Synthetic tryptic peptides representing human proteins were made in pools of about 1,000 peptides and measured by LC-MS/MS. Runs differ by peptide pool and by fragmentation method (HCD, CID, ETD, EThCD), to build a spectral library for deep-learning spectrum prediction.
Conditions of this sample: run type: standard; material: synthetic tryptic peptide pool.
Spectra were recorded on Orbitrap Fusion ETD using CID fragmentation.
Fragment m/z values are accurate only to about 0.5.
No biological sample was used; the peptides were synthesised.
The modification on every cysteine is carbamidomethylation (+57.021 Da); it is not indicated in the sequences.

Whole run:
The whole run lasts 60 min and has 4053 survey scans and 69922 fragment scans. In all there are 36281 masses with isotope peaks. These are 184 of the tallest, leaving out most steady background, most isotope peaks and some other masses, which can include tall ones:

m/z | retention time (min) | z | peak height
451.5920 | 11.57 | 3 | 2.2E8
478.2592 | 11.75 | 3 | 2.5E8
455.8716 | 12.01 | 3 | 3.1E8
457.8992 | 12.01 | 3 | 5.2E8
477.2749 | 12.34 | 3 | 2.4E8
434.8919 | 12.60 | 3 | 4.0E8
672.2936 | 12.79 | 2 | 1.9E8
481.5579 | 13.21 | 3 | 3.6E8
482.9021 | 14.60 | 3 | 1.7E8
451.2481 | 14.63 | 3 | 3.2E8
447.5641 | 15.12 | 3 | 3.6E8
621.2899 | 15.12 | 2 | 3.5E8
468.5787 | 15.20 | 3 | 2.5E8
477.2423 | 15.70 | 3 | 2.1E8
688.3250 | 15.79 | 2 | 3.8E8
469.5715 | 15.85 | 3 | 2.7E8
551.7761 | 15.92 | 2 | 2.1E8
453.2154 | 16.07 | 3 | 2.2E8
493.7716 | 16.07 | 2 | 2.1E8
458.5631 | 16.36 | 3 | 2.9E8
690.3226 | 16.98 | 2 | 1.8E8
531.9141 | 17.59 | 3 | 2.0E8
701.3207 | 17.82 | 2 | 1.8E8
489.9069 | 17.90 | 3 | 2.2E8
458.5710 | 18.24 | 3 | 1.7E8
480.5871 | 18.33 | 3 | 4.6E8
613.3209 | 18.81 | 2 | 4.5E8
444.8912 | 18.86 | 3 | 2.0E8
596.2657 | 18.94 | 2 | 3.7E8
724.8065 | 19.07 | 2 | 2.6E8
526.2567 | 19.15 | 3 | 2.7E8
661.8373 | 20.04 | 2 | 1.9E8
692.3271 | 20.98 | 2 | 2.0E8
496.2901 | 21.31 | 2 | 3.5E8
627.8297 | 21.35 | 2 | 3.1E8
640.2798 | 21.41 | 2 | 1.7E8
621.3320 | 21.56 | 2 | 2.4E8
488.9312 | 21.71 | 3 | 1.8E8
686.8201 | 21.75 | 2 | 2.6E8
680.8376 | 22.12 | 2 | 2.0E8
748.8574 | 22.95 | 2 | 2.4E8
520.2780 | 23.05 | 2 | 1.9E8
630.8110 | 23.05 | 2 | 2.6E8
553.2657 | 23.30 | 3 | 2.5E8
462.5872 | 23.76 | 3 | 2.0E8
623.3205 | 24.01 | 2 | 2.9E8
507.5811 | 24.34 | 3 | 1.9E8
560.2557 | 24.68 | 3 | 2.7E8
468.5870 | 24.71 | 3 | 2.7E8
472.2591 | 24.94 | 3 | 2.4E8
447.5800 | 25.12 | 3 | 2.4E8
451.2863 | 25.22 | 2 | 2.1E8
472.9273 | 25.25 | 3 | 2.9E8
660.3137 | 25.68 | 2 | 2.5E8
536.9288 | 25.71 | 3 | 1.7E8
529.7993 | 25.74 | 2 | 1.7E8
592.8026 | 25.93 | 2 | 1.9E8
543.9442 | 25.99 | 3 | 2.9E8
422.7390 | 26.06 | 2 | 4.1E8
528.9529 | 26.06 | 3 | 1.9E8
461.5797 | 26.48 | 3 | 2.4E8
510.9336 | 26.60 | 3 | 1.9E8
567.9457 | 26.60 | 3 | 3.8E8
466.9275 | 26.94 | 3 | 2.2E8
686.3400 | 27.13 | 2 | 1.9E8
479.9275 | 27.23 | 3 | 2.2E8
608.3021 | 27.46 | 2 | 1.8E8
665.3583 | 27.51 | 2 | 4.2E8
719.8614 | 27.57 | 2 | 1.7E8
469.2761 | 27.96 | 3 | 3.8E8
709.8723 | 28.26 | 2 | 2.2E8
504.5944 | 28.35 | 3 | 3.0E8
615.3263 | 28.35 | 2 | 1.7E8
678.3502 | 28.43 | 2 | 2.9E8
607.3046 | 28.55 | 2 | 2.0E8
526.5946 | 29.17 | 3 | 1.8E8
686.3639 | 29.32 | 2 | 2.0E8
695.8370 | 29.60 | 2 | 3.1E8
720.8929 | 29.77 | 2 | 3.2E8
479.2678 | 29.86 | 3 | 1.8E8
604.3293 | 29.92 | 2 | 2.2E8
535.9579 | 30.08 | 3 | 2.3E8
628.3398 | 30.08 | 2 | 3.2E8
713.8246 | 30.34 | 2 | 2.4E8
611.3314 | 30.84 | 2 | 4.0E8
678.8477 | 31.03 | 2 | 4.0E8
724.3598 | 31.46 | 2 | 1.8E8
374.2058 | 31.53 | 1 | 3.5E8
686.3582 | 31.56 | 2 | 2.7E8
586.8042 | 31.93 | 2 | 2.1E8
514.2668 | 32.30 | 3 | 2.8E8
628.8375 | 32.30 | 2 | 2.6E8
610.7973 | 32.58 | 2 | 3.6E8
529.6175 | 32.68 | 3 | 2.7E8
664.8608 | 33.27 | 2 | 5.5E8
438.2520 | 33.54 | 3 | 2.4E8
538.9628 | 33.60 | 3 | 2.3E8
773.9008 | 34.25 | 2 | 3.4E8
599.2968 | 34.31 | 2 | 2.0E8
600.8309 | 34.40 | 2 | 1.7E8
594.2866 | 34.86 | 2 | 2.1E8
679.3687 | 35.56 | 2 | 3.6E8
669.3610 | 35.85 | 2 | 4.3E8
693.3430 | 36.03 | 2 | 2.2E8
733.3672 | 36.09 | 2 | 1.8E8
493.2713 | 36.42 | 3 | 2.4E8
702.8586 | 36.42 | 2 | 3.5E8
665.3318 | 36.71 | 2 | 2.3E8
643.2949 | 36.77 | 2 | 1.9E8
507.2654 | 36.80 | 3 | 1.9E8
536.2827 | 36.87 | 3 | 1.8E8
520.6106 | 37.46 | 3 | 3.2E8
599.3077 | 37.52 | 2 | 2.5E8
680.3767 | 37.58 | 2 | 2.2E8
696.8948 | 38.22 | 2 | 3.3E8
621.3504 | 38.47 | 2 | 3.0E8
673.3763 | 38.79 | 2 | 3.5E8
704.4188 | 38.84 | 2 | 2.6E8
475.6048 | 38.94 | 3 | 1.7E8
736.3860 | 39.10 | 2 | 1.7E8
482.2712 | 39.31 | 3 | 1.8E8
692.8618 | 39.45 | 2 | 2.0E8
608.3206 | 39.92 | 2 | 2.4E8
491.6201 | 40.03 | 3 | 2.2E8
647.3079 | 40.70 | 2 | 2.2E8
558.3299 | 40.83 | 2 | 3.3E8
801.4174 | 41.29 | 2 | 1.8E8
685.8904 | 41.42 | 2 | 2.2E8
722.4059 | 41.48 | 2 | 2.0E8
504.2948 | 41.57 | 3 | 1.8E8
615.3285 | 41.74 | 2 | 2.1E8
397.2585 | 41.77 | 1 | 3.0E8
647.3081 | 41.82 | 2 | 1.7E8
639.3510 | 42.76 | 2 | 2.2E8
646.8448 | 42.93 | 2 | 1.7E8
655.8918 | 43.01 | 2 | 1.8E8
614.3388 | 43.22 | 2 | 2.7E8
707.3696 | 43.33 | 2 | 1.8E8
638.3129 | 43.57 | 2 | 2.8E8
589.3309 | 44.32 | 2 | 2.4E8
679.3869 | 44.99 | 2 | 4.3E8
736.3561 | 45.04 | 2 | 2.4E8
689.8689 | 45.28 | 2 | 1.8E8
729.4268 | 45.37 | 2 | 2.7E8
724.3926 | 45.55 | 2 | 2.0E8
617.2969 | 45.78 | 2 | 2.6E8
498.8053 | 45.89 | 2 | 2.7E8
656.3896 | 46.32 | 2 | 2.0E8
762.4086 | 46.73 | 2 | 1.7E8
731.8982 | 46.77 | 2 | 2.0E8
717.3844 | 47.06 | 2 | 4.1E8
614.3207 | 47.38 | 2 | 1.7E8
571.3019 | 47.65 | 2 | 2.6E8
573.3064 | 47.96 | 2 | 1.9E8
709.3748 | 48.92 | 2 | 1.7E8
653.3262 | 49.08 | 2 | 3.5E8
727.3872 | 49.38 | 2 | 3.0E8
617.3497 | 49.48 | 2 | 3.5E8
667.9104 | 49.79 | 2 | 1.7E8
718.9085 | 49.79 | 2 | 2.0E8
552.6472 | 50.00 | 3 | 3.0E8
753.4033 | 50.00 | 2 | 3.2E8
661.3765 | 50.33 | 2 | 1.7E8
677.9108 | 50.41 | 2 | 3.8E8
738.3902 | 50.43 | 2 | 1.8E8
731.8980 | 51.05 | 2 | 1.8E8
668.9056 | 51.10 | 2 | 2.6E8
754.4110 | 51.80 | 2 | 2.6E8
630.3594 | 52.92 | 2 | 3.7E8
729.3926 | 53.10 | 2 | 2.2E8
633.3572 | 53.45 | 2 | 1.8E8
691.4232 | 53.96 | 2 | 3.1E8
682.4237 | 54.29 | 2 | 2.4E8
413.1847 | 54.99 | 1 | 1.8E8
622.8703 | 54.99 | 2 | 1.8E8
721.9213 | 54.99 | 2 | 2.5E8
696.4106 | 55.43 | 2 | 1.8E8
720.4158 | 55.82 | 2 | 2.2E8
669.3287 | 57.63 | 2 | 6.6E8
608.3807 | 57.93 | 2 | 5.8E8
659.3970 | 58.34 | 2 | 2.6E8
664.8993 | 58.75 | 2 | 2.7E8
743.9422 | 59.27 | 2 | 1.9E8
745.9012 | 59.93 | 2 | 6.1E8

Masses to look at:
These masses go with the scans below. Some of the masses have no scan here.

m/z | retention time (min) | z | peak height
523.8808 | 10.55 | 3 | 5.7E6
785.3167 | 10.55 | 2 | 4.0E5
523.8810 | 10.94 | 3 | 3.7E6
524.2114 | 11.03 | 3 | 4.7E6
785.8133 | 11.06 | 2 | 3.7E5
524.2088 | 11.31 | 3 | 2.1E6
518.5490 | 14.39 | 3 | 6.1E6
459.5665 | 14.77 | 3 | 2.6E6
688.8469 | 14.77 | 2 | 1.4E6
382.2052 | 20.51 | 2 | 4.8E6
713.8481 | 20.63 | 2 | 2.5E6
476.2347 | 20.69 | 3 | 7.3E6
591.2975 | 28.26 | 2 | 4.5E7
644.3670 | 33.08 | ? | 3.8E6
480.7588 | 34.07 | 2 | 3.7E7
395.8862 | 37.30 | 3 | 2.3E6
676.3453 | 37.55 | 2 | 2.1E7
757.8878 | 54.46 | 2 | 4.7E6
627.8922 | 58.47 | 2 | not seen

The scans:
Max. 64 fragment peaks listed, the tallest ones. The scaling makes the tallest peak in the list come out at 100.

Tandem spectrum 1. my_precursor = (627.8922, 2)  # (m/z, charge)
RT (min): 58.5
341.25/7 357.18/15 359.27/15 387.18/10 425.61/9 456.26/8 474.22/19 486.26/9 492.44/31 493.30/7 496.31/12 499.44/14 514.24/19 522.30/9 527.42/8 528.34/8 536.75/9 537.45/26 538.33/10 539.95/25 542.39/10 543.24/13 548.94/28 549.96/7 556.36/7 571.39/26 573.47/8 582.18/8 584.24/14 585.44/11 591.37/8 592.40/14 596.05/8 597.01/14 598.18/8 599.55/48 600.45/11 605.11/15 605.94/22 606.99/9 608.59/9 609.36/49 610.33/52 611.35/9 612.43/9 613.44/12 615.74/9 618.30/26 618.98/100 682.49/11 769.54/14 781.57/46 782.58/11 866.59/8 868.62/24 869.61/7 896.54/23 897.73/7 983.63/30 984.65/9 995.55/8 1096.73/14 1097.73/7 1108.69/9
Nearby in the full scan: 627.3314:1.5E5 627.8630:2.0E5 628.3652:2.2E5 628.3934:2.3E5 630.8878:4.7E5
Candidate: ASLDSPVLLVIK 0.99
Fragment matches:
359.27 y3 +VIK
585.44 y5 +LL
781.57 y7 +PV
868.62 y8 +S
983.63 y9 +D
492.44 y9^2
1096.73 y10 +L
548.94 y10^2
592.40 y11^2 +S
387.18 b4
474.22 b5 +S
571.39 b6 +P
896.54 b9 +VLL
995.55 b10 +V
1108.69 b11 +I
341.25 y3-18
456.26 b5-18
618.98 prec-18^2
782.58 y7 M+1
869.61 y8 M+1
897.73 b9 M+1
984.65 y9 M+1
1097.73 y10 M+1

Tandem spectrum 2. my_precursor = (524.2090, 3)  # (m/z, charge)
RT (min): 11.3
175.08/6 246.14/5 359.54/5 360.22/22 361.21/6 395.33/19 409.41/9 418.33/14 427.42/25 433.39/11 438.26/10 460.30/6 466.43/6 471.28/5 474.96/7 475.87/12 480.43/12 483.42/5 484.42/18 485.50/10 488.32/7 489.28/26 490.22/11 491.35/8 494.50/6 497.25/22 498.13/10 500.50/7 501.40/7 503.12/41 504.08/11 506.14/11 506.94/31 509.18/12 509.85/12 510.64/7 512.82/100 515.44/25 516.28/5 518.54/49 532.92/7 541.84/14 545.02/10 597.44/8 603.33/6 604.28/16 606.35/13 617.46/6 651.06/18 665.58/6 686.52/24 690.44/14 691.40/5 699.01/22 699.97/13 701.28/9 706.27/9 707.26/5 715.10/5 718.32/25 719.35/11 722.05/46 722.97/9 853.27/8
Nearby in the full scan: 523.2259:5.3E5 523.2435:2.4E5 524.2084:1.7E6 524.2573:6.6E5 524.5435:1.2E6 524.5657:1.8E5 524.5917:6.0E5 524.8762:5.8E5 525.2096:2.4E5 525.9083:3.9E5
Candidate: SSYHCAM[Oxidation]NN[Deamidated]ENAR 0.70; or SSYHCAM[Oxidation]N[Deamidated]NENAR 0.25
These differ only in where the modification sits.
Fragment matches for the leading candidate:
246.14 y2 +AR
360.22 y3 +N
489.28 y4 +E
604.28 y5 +N[Deamidated]
718.32 y6 +N
433.39 y7^2 +M[Oxidation]
706.27 b6
853.27 b7 +M[Oxidation]
427.42 b7^2
484.42 b8^2 +N
541.84 b9^2 +N[Deamidated]
606.35 b10^2 +E
471.28 y4-18
418.33 b7-18^2
699.01 y11^2 or b12^2
518.54 prec-18^3
361.21 y3 M+1
490.22 y4 M+1
707.26 b6 M+1
719.35 y6 M+1

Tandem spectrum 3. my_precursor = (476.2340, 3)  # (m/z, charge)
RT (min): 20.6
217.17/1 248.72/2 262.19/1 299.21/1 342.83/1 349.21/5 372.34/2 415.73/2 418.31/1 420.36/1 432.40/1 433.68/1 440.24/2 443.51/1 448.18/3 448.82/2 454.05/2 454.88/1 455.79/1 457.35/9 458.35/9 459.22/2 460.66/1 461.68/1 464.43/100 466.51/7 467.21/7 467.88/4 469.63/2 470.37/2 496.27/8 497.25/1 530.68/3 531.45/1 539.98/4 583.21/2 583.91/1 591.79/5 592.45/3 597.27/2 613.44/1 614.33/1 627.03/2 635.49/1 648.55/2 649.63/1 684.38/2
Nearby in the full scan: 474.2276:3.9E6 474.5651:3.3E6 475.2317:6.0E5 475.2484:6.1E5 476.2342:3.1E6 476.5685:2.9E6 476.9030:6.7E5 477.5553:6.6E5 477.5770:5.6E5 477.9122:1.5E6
Candidate: KDIQEESTFSSR 0.99
Fragment matches:
349.21 y3 +SSR
496.27 y4 +F
592.45 y10^2
466.51 b8^2
539.98 b9^2 +F
467.21 b4-18
457.35 b8-18^2 or a4
470.37 prec-18^3
497.25 y4 M+1

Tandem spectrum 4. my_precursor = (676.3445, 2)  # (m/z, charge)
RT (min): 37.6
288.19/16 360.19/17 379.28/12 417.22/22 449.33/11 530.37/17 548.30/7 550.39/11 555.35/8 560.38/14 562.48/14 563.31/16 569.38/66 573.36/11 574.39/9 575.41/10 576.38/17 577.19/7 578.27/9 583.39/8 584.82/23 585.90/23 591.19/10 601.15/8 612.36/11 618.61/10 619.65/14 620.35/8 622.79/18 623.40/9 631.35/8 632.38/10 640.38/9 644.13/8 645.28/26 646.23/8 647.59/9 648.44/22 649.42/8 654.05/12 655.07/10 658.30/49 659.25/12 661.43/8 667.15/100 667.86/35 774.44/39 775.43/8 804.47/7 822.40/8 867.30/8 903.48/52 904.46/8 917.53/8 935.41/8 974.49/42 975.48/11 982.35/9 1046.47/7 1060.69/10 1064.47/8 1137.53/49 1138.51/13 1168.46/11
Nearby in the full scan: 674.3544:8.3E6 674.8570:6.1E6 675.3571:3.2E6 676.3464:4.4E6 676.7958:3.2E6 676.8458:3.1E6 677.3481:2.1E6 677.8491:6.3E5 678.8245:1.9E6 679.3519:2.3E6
Candidate: LTYAEEDLELR 0.99
Fragment matches:
288.19 y2 +LR
417.22 y3 +E
530.37 y4 +L
645.28 y5 +D
774.44 y6 +E
903.48 y7 +E
974.49 y8 +A
1137.53 y9 +Y
569.38 y9^2
449.33 b4
578.27 b5 +E
822.40 b7 +ED
935.41 b8 +L
1064.47 b9 +E
360.19 b3-18
804.47 b7-18
1046.47 b9-18
667.15 prec-18^2
646.23 y5 M+1
775.43 y6 M+1
904.46 y7 M+1
975.48 y8 M+1
1138.51 y9 M+1

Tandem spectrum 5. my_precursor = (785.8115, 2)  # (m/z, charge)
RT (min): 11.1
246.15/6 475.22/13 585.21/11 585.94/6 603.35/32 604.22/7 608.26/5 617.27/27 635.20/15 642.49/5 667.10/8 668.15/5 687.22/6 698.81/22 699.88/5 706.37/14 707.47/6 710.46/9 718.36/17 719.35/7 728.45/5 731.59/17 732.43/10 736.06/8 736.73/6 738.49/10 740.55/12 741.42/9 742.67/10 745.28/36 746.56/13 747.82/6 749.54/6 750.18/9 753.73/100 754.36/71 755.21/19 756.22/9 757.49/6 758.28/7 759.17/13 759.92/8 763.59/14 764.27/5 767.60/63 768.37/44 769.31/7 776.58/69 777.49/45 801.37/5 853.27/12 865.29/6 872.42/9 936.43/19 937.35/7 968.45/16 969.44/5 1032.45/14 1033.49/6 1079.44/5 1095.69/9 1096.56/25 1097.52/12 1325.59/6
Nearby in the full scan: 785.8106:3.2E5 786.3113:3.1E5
Candidate: SSYHCAM[Oxidation]N[Deamidated]NENAR 0.90; or SSYHCAM[Oxidation]NNEN[Deamidated]AR 0.05
These differ only in where the modification sits.
Fragment matches for the leading candidate:
246.15 y2 +AR
603.35 y5 +NEN
718.36 y6 +N[Deamidated]
865.29 y7 +M[Oxidation]
936.43 y8 +A
1096.56 y9 +C
742.67 y12^2 +SYH
475.22 b4
635.20 b5 +C
706.37 b6 +A
853.27 b7 +M[Oxidation]
968.45 b8 +N[Deamidated]
1325.59 b11 +NEN
1079.44 y9-17
608.26 y10-18^2
617.27 b5-18 or y10^2
698.81 y11^2 or b12^2
776.58 prec-18^2
604.22 y5 M+1
707.47 b6 M+1
719.35 y6 M+1
937.35 y8 M+1
969.44 b8 M+1
1097.52 y9 M+1

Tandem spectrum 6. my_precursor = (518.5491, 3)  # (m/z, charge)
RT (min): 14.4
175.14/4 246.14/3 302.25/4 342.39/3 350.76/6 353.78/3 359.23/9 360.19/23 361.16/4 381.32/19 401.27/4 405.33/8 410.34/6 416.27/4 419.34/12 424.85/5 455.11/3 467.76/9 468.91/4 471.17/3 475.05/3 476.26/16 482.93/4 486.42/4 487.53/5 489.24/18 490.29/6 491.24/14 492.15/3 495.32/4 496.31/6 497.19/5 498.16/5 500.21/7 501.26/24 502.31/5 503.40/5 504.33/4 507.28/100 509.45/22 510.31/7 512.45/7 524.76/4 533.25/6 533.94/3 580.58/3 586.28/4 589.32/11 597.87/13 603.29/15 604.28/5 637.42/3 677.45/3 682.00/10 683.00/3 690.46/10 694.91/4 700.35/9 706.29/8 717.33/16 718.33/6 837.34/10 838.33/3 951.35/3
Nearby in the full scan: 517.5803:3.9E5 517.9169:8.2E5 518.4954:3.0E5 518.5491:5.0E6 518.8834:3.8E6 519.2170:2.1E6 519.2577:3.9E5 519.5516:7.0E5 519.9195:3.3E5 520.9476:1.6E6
Relative to scan 5, this peptide measures about 16.98 Da lighter. Shared peaks include scan 5's b6, y2 and y5. Shifted by that mass: that scan's b8 to 951.35.
Candidate: SSYHCAMNNENAR 0.99
Fragment matches:
246.14 y2 +AR
360.19 y3 +N
489.24 y4 +E
603.29 y5 +N
717.33 y6 +N
359.23 y6^2
424.85 y7^2 +M
706.29 b6
353.78 b6^2
837.34 b7 +M
419.34 b7^2
951.35 b8 +N
476.26 b8^2
533.25 b9^2 +N
597.87 b10^2 +E
586.28 y5-17
700.35 y6-17
690.46 y11^2 or b12^2
361.16 y3 M+1
490.29 y4 M+1
604.28 y5 M+1
718.33 y6 M+1
838.33 b7 M+1

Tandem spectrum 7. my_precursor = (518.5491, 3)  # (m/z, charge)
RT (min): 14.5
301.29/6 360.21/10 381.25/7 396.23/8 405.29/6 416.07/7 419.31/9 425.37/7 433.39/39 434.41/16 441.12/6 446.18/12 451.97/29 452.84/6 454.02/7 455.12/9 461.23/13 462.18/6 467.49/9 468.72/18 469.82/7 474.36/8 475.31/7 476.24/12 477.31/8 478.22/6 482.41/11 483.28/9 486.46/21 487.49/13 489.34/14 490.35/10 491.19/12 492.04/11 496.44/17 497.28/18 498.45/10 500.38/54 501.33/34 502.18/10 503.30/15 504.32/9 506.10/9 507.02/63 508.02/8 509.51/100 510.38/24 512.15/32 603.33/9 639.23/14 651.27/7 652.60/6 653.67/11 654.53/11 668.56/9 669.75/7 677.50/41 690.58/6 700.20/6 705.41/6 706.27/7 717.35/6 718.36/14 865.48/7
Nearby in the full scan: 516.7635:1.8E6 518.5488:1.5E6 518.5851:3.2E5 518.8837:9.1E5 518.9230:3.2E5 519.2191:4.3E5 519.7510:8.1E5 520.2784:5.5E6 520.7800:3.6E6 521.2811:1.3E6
Same precursor as scan 6 and at about the same time. The peaks in common include scan 6's b6, b7^2, b8^2, y3, y4, y5 and y6.
Candidate: SSYHCAMNNENAR 0.90
Fragment matches:
360.21 y3 +NAR
489.34 y4 +E
603.33 y5 +N
717.35 y6 +N
706.27 b6
419.31 b7^2 +M
476.24 b8^2 +N

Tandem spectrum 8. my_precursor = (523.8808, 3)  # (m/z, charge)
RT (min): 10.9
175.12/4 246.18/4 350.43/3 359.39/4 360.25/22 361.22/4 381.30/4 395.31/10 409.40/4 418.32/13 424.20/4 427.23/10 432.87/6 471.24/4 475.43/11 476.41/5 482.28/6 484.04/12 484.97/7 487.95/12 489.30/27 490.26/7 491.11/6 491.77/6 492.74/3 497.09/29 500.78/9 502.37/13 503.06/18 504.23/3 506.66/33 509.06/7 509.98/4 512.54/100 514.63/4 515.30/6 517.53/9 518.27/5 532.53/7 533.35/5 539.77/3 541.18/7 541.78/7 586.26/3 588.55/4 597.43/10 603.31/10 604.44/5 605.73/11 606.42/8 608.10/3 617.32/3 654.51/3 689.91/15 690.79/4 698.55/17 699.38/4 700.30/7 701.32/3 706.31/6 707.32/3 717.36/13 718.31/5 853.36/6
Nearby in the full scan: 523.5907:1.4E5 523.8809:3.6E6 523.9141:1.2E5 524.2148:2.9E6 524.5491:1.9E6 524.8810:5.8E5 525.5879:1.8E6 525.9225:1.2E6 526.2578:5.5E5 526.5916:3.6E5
Compared with scan 5, this peptide measures about 0.99 Da lighter. Recurring here: that scan's b6, b7, y2 and y5.
Candidate: SSYHCAM[Oxidation]NNENAR 0.99
Fragment matches:
246.18 y2 +AR
360.25 y3 +N
489.30 y4 +E
603.31 y5 +N
717.36 y6 +N
359.39 y6^2
432.87 y7^2 +M[Oxidation]
706.31 b6
853.36 b7 +M[Oxidation]
427.23 b7^2
484.04 b8^2 +N
605.73 b10^2 +NE
471.24 y4-18
586.26 y5-17
418.32 b7-18^2
475.43 b8-18^2 or b4
698.55 y11^2 or b12^2
361.22 y3 M+1
490.26 y4 M+1
604.44 y5 M+1
707.32 b6 M+1
718.31 y6 M+1

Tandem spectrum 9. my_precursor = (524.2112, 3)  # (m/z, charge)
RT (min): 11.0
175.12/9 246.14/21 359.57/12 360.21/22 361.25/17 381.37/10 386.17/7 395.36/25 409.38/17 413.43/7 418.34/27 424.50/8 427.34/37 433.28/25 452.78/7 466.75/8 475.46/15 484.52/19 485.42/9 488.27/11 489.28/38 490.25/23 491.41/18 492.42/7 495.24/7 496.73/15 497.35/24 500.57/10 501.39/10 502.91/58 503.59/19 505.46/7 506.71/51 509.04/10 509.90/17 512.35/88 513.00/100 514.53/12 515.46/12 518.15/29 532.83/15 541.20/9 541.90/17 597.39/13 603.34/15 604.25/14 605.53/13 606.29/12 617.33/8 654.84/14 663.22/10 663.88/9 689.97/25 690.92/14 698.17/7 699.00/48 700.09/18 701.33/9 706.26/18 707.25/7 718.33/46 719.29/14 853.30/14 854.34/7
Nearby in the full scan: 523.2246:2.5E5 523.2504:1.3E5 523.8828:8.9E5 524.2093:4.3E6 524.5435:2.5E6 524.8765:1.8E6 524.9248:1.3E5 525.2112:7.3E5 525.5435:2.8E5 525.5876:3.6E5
Candidate: SSYHCAM[Oxidation]NNEN[Deamidated]AR 0.40; or SSYHCAM[Oxidation]NN[Deamidated]ENAR 0.35; or SSYHCAM[Oxidation]N[Deamidated]NENAR 0.20
These differ only in where the modification sits.
Fragment matches for the leading candidate:
246.14 y2 +AR
718.33 y6
359.57 y6^2
433.28 y7^2 +M[Oxidation]
495.24 y12^3
706.26 b6
853.30 b7 +M[Oxidation]
427.34 b7^2
484.52 b8^2 +N
541.20 b9^2 +N
663.22 b11^2 +EN[Deamidated]
418.34 b7-18^2
175.12 y1 or b2
689.97 b12-18^2 or y11-18^2
699.00 y11^2 or b12^2
707.25 b6 M+1
719.29 y6 M+1
854.34 b7 M+1

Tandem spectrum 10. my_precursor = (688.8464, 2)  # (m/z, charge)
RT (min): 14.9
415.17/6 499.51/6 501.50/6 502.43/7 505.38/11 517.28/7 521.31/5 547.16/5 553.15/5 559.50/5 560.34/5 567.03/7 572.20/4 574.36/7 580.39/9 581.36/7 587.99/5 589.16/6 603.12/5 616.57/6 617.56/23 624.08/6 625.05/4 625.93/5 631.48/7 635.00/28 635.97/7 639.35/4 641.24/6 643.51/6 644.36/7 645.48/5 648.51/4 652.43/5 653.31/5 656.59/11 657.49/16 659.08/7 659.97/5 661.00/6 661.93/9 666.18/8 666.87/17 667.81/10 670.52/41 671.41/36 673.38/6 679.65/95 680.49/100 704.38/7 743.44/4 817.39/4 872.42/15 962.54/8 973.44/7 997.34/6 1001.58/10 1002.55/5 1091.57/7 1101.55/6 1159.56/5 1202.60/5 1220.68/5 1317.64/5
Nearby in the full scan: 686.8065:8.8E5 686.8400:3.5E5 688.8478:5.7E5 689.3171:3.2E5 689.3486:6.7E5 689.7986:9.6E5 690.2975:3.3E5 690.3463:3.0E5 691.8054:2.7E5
Candidate: REELSQETQTR 0.98
Fragment matches:
505.38 y4
962.54 y8
1091.57 y9 +E
1220.68 y10 +E
415.17 b3 +REE
743.44 b6 +LSQ
872.42 b7 +E
973.44 b8 +T
1101.55 b9 +Q
679.65 prec-18^2

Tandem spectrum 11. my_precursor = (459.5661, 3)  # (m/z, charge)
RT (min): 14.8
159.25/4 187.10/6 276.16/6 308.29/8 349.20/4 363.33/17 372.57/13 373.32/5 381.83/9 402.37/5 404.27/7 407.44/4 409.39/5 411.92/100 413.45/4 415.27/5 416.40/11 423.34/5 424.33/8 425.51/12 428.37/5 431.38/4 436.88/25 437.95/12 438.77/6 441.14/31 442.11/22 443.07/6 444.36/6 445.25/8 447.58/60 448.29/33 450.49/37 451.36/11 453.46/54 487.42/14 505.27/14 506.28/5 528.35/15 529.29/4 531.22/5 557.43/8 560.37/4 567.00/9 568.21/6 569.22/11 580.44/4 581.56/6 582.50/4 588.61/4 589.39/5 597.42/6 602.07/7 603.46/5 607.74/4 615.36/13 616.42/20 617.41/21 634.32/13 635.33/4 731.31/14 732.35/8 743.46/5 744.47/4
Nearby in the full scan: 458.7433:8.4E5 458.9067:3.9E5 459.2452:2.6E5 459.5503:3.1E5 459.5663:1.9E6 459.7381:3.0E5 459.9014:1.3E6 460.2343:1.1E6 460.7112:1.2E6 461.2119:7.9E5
Same neutral mass as scan 10, in a different charge state and at about the same time. Shared peaks include scan 10's b3, b6 and y4.
Candidate: REELSQETQTR 0.99
Fragment matches:
276.16 y2 +TR
404.27 y3 +Q
505.27 y4 +T
634.32 y5 +E
381.83 y6^2 +Q
425.51 y7^2 +S
415.27 b3 +REE
528.35 b4 +L
615.36 b5 +S
308.29 b5^2
743.46 b6 +Q
436.88 b7^2 +E
487.42 b8^2 +T
416.40 y7-18^2
363.33 b6-18^2
372.57 b6^2 or y6-18^2
453.46 prec-18^3
506.28 y4 M+1
529.29 b4 M+1
635.33 y5 M+1

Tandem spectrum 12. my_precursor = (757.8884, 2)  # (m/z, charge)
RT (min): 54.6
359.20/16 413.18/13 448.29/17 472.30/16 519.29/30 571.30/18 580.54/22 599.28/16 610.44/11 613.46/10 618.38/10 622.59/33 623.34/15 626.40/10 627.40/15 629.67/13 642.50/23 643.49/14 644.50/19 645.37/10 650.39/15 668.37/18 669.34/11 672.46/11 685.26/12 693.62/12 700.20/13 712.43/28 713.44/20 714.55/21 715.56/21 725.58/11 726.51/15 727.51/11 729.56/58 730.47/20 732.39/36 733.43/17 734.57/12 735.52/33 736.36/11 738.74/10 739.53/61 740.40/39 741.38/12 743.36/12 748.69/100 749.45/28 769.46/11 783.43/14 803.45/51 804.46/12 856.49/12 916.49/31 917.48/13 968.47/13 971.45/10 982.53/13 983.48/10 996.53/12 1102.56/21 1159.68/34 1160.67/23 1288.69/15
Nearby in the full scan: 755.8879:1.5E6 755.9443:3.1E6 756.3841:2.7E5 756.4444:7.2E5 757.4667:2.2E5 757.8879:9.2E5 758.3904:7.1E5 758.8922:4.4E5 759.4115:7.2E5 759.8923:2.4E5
Candidate: PEWWLANVACLR 0.99
Fragment matches:
448.29 y3 +CLR
519.29 y4 +A
618.38 y5 +V
732.39 y6 +N
803.45 y7 +A
916.49 y8 +L
1102.56 y9 +W
1288.69 y10 +W
413.18 b3 +PEW
599.28 b4 +W
712.43 b5 +L
783.43 b6 +A
996.53 b8 +NV
571.30 a4
968.47 a8
748.69 prec-18^2
733.43 y6 M+1
804.46 y7 M+1
917.48 y8 M+1

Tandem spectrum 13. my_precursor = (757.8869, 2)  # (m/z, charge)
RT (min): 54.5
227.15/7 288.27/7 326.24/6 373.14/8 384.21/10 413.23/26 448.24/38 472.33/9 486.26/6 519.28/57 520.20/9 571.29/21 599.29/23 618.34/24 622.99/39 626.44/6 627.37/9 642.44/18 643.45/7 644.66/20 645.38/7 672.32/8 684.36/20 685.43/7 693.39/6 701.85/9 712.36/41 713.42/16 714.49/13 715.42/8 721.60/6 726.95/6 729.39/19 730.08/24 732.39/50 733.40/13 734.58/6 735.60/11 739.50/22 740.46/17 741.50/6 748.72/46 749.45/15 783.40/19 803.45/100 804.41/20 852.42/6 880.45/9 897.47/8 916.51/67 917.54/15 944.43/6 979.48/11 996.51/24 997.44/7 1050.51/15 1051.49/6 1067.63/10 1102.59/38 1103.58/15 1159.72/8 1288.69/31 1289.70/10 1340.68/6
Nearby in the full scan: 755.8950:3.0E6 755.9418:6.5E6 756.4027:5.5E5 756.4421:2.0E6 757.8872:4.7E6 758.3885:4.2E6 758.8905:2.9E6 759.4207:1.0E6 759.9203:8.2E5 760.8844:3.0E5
Same precursor as scan 12 and at about the same time. The peaks in common include scan 12's y3, y4, y5, y6, y7, y8, y9 and y10.
Candidate: PEWWLANVACLR 0.99
Fragment matches:
288.27 y2 +LR
448.24 y3 +C
519.28 y4 +A
618.34 y5 +V
732.39 y6 +N
803.45 y7 +A
916.51 y8 +L
1102.59 y9 +W
1288.69 y10 +W
227.15 b2 +PE
413.23 b3 +W
599.29 b4 +W
712.36 b5 +L
783.40 b6 +A
897.47 b7 +N
996.51 b8 +V
1067.63 b9 +A
1340.68 b11 +CL
880.45 b7-17
979.48 b8-17
1050.51 b9-17
571.29 a4
684.36 a5
748.72 prec-18^2
520.20 y4 M+1
713.42 b5 M+1
733.40 y6 M+1
804.41 y7 M+1
917.54 y8 M+1
997.44 b8 M+1
1051.49 b9-17 M+1
1103.58 y9 M+1
1289.70 y10 M+1

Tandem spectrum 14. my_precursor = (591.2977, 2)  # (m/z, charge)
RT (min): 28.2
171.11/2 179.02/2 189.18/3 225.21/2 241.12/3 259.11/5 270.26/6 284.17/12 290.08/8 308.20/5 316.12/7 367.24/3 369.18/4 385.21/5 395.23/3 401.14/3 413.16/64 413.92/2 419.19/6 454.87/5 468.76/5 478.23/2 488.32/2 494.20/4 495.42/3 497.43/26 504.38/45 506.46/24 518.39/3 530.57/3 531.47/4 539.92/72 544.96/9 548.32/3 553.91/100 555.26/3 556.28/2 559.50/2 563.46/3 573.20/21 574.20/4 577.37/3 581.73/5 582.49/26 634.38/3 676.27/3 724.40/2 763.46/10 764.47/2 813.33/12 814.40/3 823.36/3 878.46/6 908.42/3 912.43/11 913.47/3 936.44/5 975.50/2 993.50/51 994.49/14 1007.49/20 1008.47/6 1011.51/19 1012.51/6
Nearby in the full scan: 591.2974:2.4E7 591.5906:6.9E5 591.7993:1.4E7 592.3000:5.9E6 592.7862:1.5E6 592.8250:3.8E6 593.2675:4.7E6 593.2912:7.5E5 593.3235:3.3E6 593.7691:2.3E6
Candidate: AVVVHAGEDDLG 0.99
Fragment matches:
189.18 y2 +LG
419.19 y4 +DD
548.32 y5 +E
676.27 y7 +AG
813.33 y8 +H
912.43 y9 +V
1011.51 y10 +V
270.26 b3 +AVV
369.18 b4 +V
577.37 b6 +HA
634.38 b7 +G
763.46 b8 +E
878.46 b9 +D
993.50 b10 +D
553.91 b11^2 +L
401.14 y4-18
488.32 b5-18
975.50 b10-18
544.96 b11-18^2
497.43 b10^2 or y10-18^2
506.46 b5 or y10^2
582.49 prec-18^2
764.47 b8 M+1
814.40 y8 M+1
913.47 y9 M+1
994.49 b10 M+1
1012.51 y10 M+1

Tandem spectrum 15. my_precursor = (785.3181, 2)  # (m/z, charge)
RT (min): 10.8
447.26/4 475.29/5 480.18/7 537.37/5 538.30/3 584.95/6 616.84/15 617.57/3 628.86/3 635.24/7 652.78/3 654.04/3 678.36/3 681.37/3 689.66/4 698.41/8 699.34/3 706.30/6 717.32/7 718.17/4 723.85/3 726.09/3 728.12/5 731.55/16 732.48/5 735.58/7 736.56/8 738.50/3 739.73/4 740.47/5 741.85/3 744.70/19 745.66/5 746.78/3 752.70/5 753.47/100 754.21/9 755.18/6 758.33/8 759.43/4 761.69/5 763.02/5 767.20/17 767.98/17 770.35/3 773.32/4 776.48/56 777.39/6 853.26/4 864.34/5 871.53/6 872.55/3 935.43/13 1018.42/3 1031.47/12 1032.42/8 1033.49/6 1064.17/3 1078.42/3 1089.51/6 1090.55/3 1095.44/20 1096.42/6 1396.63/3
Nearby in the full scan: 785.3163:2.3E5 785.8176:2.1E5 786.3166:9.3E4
Same neutral mass as scan 8, at another charge and at about the same time. Shared peaks include that scan's b6, b7 and y6.
Candidate: SSYHCAM[Oxidation]NNENAR 0.99
Fragment matches:
717.32 y6
864.34 y7 +M[Oxidation]
935.43 y8 +A
1095.44 y9 +C
616.84 y10^2 +H
741.85 y12^2 +SY
475.29 b4
635.24 b5 +C
706.30 b6 +A
853.26 b7 +M[Oxidation]
1078.42 y9-17
447.26 a4
698.41 y11^2 or b12^2
776.48 prec-18^2
1096.42 y9 M+1

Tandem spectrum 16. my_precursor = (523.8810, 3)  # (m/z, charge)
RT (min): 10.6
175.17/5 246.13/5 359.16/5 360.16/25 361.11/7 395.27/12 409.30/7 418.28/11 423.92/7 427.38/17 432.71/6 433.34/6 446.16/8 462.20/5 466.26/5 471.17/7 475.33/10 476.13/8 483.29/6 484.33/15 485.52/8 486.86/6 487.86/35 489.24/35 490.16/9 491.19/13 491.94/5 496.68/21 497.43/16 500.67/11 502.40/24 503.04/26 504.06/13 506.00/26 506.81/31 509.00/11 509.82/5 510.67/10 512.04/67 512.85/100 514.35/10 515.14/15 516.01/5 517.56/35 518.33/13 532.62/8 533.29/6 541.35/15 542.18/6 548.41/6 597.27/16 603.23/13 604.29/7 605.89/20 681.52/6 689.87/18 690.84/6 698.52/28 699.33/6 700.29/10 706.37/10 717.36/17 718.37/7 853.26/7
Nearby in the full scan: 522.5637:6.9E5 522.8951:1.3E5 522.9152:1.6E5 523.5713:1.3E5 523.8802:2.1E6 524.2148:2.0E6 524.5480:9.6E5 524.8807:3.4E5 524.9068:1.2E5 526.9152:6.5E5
Same neutral mass as scan 15, in a different charge state and at about the same time. Shared peaks include scan 15's b6, b7 and y6.
Candidate: SSYHCAM[Oxidation]NNENAR 0.99
Fragment matches:
246.13 y2 +AR
360.16 y3 +N
489.24 y4 +E
603.23 y5 +N
717.36 y6 +N
359.16 y6^2
432.71 y7^2 +M[Oxidation]
548.41 y9^2 +CA
706.37 b6
853.26 b7 +M[Oxidation]
427.38 b7^2
484.33 b8^2 +N
541.35 b9^2 +N
605.89 b10^2 +E
471.17 y4-18
418.28 b7-18^2
475.33 b4 or b8-18^2
698.52 y11^2 or b12^2
361.11 y3 M+1
490.16 y4 M+1
718.37 y6 M+1

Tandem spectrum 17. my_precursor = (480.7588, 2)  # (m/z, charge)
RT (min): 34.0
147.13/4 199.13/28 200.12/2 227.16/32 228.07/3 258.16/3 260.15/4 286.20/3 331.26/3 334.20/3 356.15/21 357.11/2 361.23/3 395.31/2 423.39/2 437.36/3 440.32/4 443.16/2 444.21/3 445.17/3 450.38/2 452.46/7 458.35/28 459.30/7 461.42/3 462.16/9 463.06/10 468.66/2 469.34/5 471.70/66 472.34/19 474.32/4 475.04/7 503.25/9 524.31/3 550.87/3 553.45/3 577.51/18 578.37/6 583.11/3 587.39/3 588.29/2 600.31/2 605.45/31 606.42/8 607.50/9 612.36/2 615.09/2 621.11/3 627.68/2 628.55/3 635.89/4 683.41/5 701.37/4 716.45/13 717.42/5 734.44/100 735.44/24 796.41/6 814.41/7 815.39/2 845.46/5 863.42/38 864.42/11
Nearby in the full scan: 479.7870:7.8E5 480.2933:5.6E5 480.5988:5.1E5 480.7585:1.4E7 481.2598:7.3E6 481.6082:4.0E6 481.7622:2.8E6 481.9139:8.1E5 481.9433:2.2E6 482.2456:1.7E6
Candidate: PEEFPTLK 0.99
Fragment matches:
147.13 y1 +K
260.15 y2 +L
361.23 y3 +T
458.35 y4 +P
605.45 y5 +F
734.44 y6 +E
863.42 y7 +E
227.16 b2 +PE
356.15 b3 +E
503.25 b4 +F
600.31 b5 +P
701.37 b6 +T
814.41 b7 +L
440.32 y4-18
587.39 y5-18
716.45 y6-18
845.46 y7-18
683.41 b6-18
796.41 b7-18
199.13 a2
471.70 prec-18^2
357.11 b3 M+1
459.30 y4 M+1
606.42 y5 M+1
735.44 y6 M+1
815.39 b7 M+1
864.42 y7 M+1

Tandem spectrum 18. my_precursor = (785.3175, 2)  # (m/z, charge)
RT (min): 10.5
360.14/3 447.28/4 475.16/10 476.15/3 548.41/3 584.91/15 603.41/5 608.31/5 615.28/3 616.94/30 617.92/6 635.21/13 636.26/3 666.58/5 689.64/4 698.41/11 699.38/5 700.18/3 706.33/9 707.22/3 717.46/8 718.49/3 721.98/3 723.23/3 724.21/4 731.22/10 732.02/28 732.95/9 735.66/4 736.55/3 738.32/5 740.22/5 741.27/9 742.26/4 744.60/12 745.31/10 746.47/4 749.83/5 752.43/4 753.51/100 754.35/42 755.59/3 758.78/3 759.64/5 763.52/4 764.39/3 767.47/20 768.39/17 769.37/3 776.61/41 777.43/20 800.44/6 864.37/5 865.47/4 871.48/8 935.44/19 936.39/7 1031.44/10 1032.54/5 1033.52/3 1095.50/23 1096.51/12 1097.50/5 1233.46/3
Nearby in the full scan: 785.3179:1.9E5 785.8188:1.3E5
Same neutral mass as scan 8, in a different charge state and at about the same time. Shared peaks include that scan's b6, y3, y5 and y6.
Candidate: SSYHCAM[Oxidation]NNENAR 0.99
Fragment matches:
360.14 y3 +NAR
603.41 y5 +NE
717.46 y6 +N
864.37 y7 +M[Oxidation]
935.44 y8 +A
1095.50 y9 +C
548.41 y9^2
616.94 y10^2 +H
475.16 b4
635.21 b5 +C
706.33 b6 +A
447.28 a4
698.41 y11^2 or b12^2
776.61 prec-18^2
476.15 b4 M+1
636.26 b5 M+1
707.22 b6 M+1
718.49 y6 M+1
936.39 y8 M+1
1096.51 y9 M+1

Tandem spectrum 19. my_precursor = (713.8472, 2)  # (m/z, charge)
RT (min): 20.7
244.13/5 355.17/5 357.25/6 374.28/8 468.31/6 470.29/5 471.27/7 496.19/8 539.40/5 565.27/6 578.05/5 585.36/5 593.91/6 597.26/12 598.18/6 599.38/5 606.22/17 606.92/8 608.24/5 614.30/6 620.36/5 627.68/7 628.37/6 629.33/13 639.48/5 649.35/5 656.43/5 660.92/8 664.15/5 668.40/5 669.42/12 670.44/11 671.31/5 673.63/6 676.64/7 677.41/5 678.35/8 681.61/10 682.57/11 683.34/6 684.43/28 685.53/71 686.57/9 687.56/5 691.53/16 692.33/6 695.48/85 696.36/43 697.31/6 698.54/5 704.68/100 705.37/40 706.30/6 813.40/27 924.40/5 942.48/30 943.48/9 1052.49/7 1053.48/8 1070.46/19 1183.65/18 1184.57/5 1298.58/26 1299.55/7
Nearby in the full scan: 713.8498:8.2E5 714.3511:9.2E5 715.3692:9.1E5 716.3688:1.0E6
Candidate: KDIQEESTFSSR 0.99
Fragment matches:
496.19 y4
684.43 y6 +ST
813.40 y7 +E
942.48 y8 +E
1070.46 y9 +Q
1183.65 y10 +I
1298.58 y11 +D
357.25 b3 +KDI
614.30 b5 +QE
924.40 y8-18
1052.49 y9-18
1053.48 y9-17
468.31 b4-17
597.26 y5 or b5-17
704.68 prec-18^2
943.48 y8 M+1
1184.57 y10 M+1
1299.55 y11 M+1

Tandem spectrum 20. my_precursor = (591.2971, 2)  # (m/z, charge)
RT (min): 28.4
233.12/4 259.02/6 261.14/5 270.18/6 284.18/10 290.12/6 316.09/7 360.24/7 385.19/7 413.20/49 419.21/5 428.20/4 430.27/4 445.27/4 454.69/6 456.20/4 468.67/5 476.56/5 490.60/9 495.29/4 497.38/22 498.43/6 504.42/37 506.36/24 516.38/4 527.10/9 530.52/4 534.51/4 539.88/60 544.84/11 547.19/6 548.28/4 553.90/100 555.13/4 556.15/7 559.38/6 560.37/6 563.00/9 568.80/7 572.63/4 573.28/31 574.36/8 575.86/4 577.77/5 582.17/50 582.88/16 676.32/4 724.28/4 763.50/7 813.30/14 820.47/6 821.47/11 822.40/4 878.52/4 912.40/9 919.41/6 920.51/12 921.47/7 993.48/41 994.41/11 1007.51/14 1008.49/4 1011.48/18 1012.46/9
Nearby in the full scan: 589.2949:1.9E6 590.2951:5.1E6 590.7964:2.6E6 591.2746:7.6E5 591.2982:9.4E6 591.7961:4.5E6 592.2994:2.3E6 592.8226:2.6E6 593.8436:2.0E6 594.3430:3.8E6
Same precursor as scan 14 and at about the same time. Recurring here: scan 14's b9, b10, b11^2, y4, y7, y8, y9 and y10.
Candidate: AVVVHAGEDDLG 0.99
Fragment matches:
419.21 y4
676.32 y7 +AGE
813.30 y8 +H
912.40 y9 +V
1011.48 y10 +V
270.18 b3 +AVV
506.36 b5 +VH
763.50 b8 +AGE
878.52 b9 +D
993.48 b10 +D
553.90 b11^2 +L
559.38 b6-18
497.38 b10^2 or y10-18^2
582.17 prec-18^2
994.41 b10 M+1
1012.46 y10 M+1

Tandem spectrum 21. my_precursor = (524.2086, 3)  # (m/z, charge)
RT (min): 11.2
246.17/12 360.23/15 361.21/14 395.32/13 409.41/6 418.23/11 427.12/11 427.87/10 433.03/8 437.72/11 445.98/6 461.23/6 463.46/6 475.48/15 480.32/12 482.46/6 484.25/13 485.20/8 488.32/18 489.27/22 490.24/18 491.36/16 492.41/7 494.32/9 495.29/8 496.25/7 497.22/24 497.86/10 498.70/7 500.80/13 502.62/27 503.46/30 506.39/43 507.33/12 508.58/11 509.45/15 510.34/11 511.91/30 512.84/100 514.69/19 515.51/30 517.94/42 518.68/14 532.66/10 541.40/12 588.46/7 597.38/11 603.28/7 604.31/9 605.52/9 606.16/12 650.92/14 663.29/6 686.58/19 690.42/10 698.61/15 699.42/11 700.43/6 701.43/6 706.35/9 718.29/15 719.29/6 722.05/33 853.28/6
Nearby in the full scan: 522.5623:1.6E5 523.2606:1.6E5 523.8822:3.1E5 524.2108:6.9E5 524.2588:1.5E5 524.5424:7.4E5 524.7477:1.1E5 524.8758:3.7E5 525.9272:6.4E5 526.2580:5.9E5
Candidate: SSYHCAM[Oxidation]NN[Deamidated]ENAR 0.45; or SSYHCAM[Oxidation]NNEN[Deamidated]AR 0.30; or SSYHCAM[Oxidation]N[Deamidated]NENAR 0.20
These differ only in where the modification sits.
Fragment matches for the leading candidate:
246.17 y2 +AR
360.23 y3 +N
489.27 y4 +E
604.31 y5 +N[Deamidated]
718.29 y6 +N
706.35 b6
853.28 b7 +M[Oxidation]
427.12 b7^2
484.25 b8^2 +N
606.16 b10^2 +N[Deamidated]E
663.29 b11^2 +N
719.29 y6 M+1

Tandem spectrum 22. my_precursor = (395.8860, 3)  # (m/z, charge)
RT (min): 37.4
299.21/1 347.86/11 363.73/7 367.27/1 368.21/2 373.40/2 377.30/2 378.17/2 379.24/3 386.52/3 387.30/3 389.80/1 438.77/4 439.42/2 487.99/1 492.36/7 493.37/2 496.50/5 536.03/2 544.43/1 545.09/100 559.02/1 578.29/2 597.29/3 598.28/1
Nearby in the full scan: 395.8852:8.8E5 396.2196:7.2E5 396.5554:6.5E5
Candidate: PPDRIDIFGR 0.99
Fragment matches:
379.24 y3 +FGR
492.36 y4 +I
438.77 y7^2 +RID
496.50 y8^2 +D
545.09 y9^2 +P
347.86 b6^2
493.37 y4 M+1

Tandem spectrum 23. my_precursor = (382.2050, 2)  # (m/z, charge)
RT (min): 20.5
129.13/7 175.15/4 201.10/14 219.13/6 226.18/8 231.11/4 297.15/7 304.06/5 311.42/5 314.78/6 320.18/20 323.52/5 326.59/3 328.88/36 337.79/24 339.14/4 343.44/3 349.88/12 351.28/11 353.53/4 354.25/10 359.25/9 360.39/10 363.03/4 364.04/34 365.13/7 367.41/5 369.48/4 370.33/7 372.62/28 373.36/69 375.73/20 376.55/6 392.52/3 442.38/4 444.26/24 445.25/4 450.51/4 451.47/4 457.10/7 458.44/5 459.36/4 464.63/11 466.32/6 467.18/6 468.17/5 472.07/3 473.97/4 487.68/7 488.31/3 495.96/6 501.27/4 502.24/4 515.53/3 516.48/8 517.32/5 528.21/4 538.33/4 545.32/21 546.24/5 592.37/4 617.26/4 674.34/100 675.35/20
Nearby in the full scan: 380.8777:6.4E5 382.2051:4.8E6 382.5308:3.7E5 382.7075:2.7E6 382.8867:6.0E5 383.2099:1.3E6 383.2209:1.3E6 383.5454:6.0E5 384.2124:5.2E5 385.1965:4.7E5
Candidate: KPAFTEA 0.98
Fragment matches:
219.13 y2 +EA
320.18 y3 +T
467.18 y4 +F
538.33 y5 +A
226.18 b2 +KP
297.15 b3 +A
444.26 b4 +F
545.32 b5 +T
674.34 b6 +E
337.79 b6^2
201.10 y2-18
617.26 y6-18
328.88 b6-18^2
373.36 prec-18^2
445.25 b4 M+1
546.24 b5 M+1
675.35 b6 M+1

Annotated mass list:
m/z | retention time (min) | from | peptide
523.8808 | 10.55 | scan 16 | SSYHCAM[Oxidation]NNENAR
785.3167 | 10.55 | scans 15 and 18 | SSYHCAM[Oxidation]NNENAR
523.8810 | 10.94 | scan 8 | SSYHCAM[Oxidation]NNENAR
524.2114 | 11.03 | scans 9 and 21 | SSYHCAM[Oxidation]NN[Deamidated]ENAR (site uncertain)
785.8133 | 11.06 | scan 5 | SSYHCAM[Oxidation]N[Deamidated]NENAR (site uncertain)
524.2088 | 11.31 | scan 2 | SSYHCAM[Oxidation]NN[Deamidated]ENAR (site uncertain)
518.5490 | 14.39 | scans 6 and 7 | SSYHCAMNNENAR
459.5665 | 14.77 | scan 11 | REELSQETQTR
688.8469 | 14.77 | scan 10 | REELSQETQTR
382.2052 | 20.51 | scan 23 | KPAFTEA
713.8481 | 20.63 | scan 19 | KDIQEESTFSSR
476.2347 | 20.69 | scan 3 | KDIQEESTFSSR
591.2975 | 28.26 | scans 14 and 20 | AVVVHAGEDDLG
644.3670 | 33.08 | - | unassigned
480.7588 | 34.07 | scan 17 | PEEFPTLK
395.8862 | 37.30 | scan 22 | PPDRIDIFGR
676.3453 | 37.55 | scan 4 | LTYAEEDLELR
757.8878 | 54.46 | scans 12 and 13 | PEWWLANVACLR
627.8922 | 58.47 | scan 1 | ASLDSPVLLVIK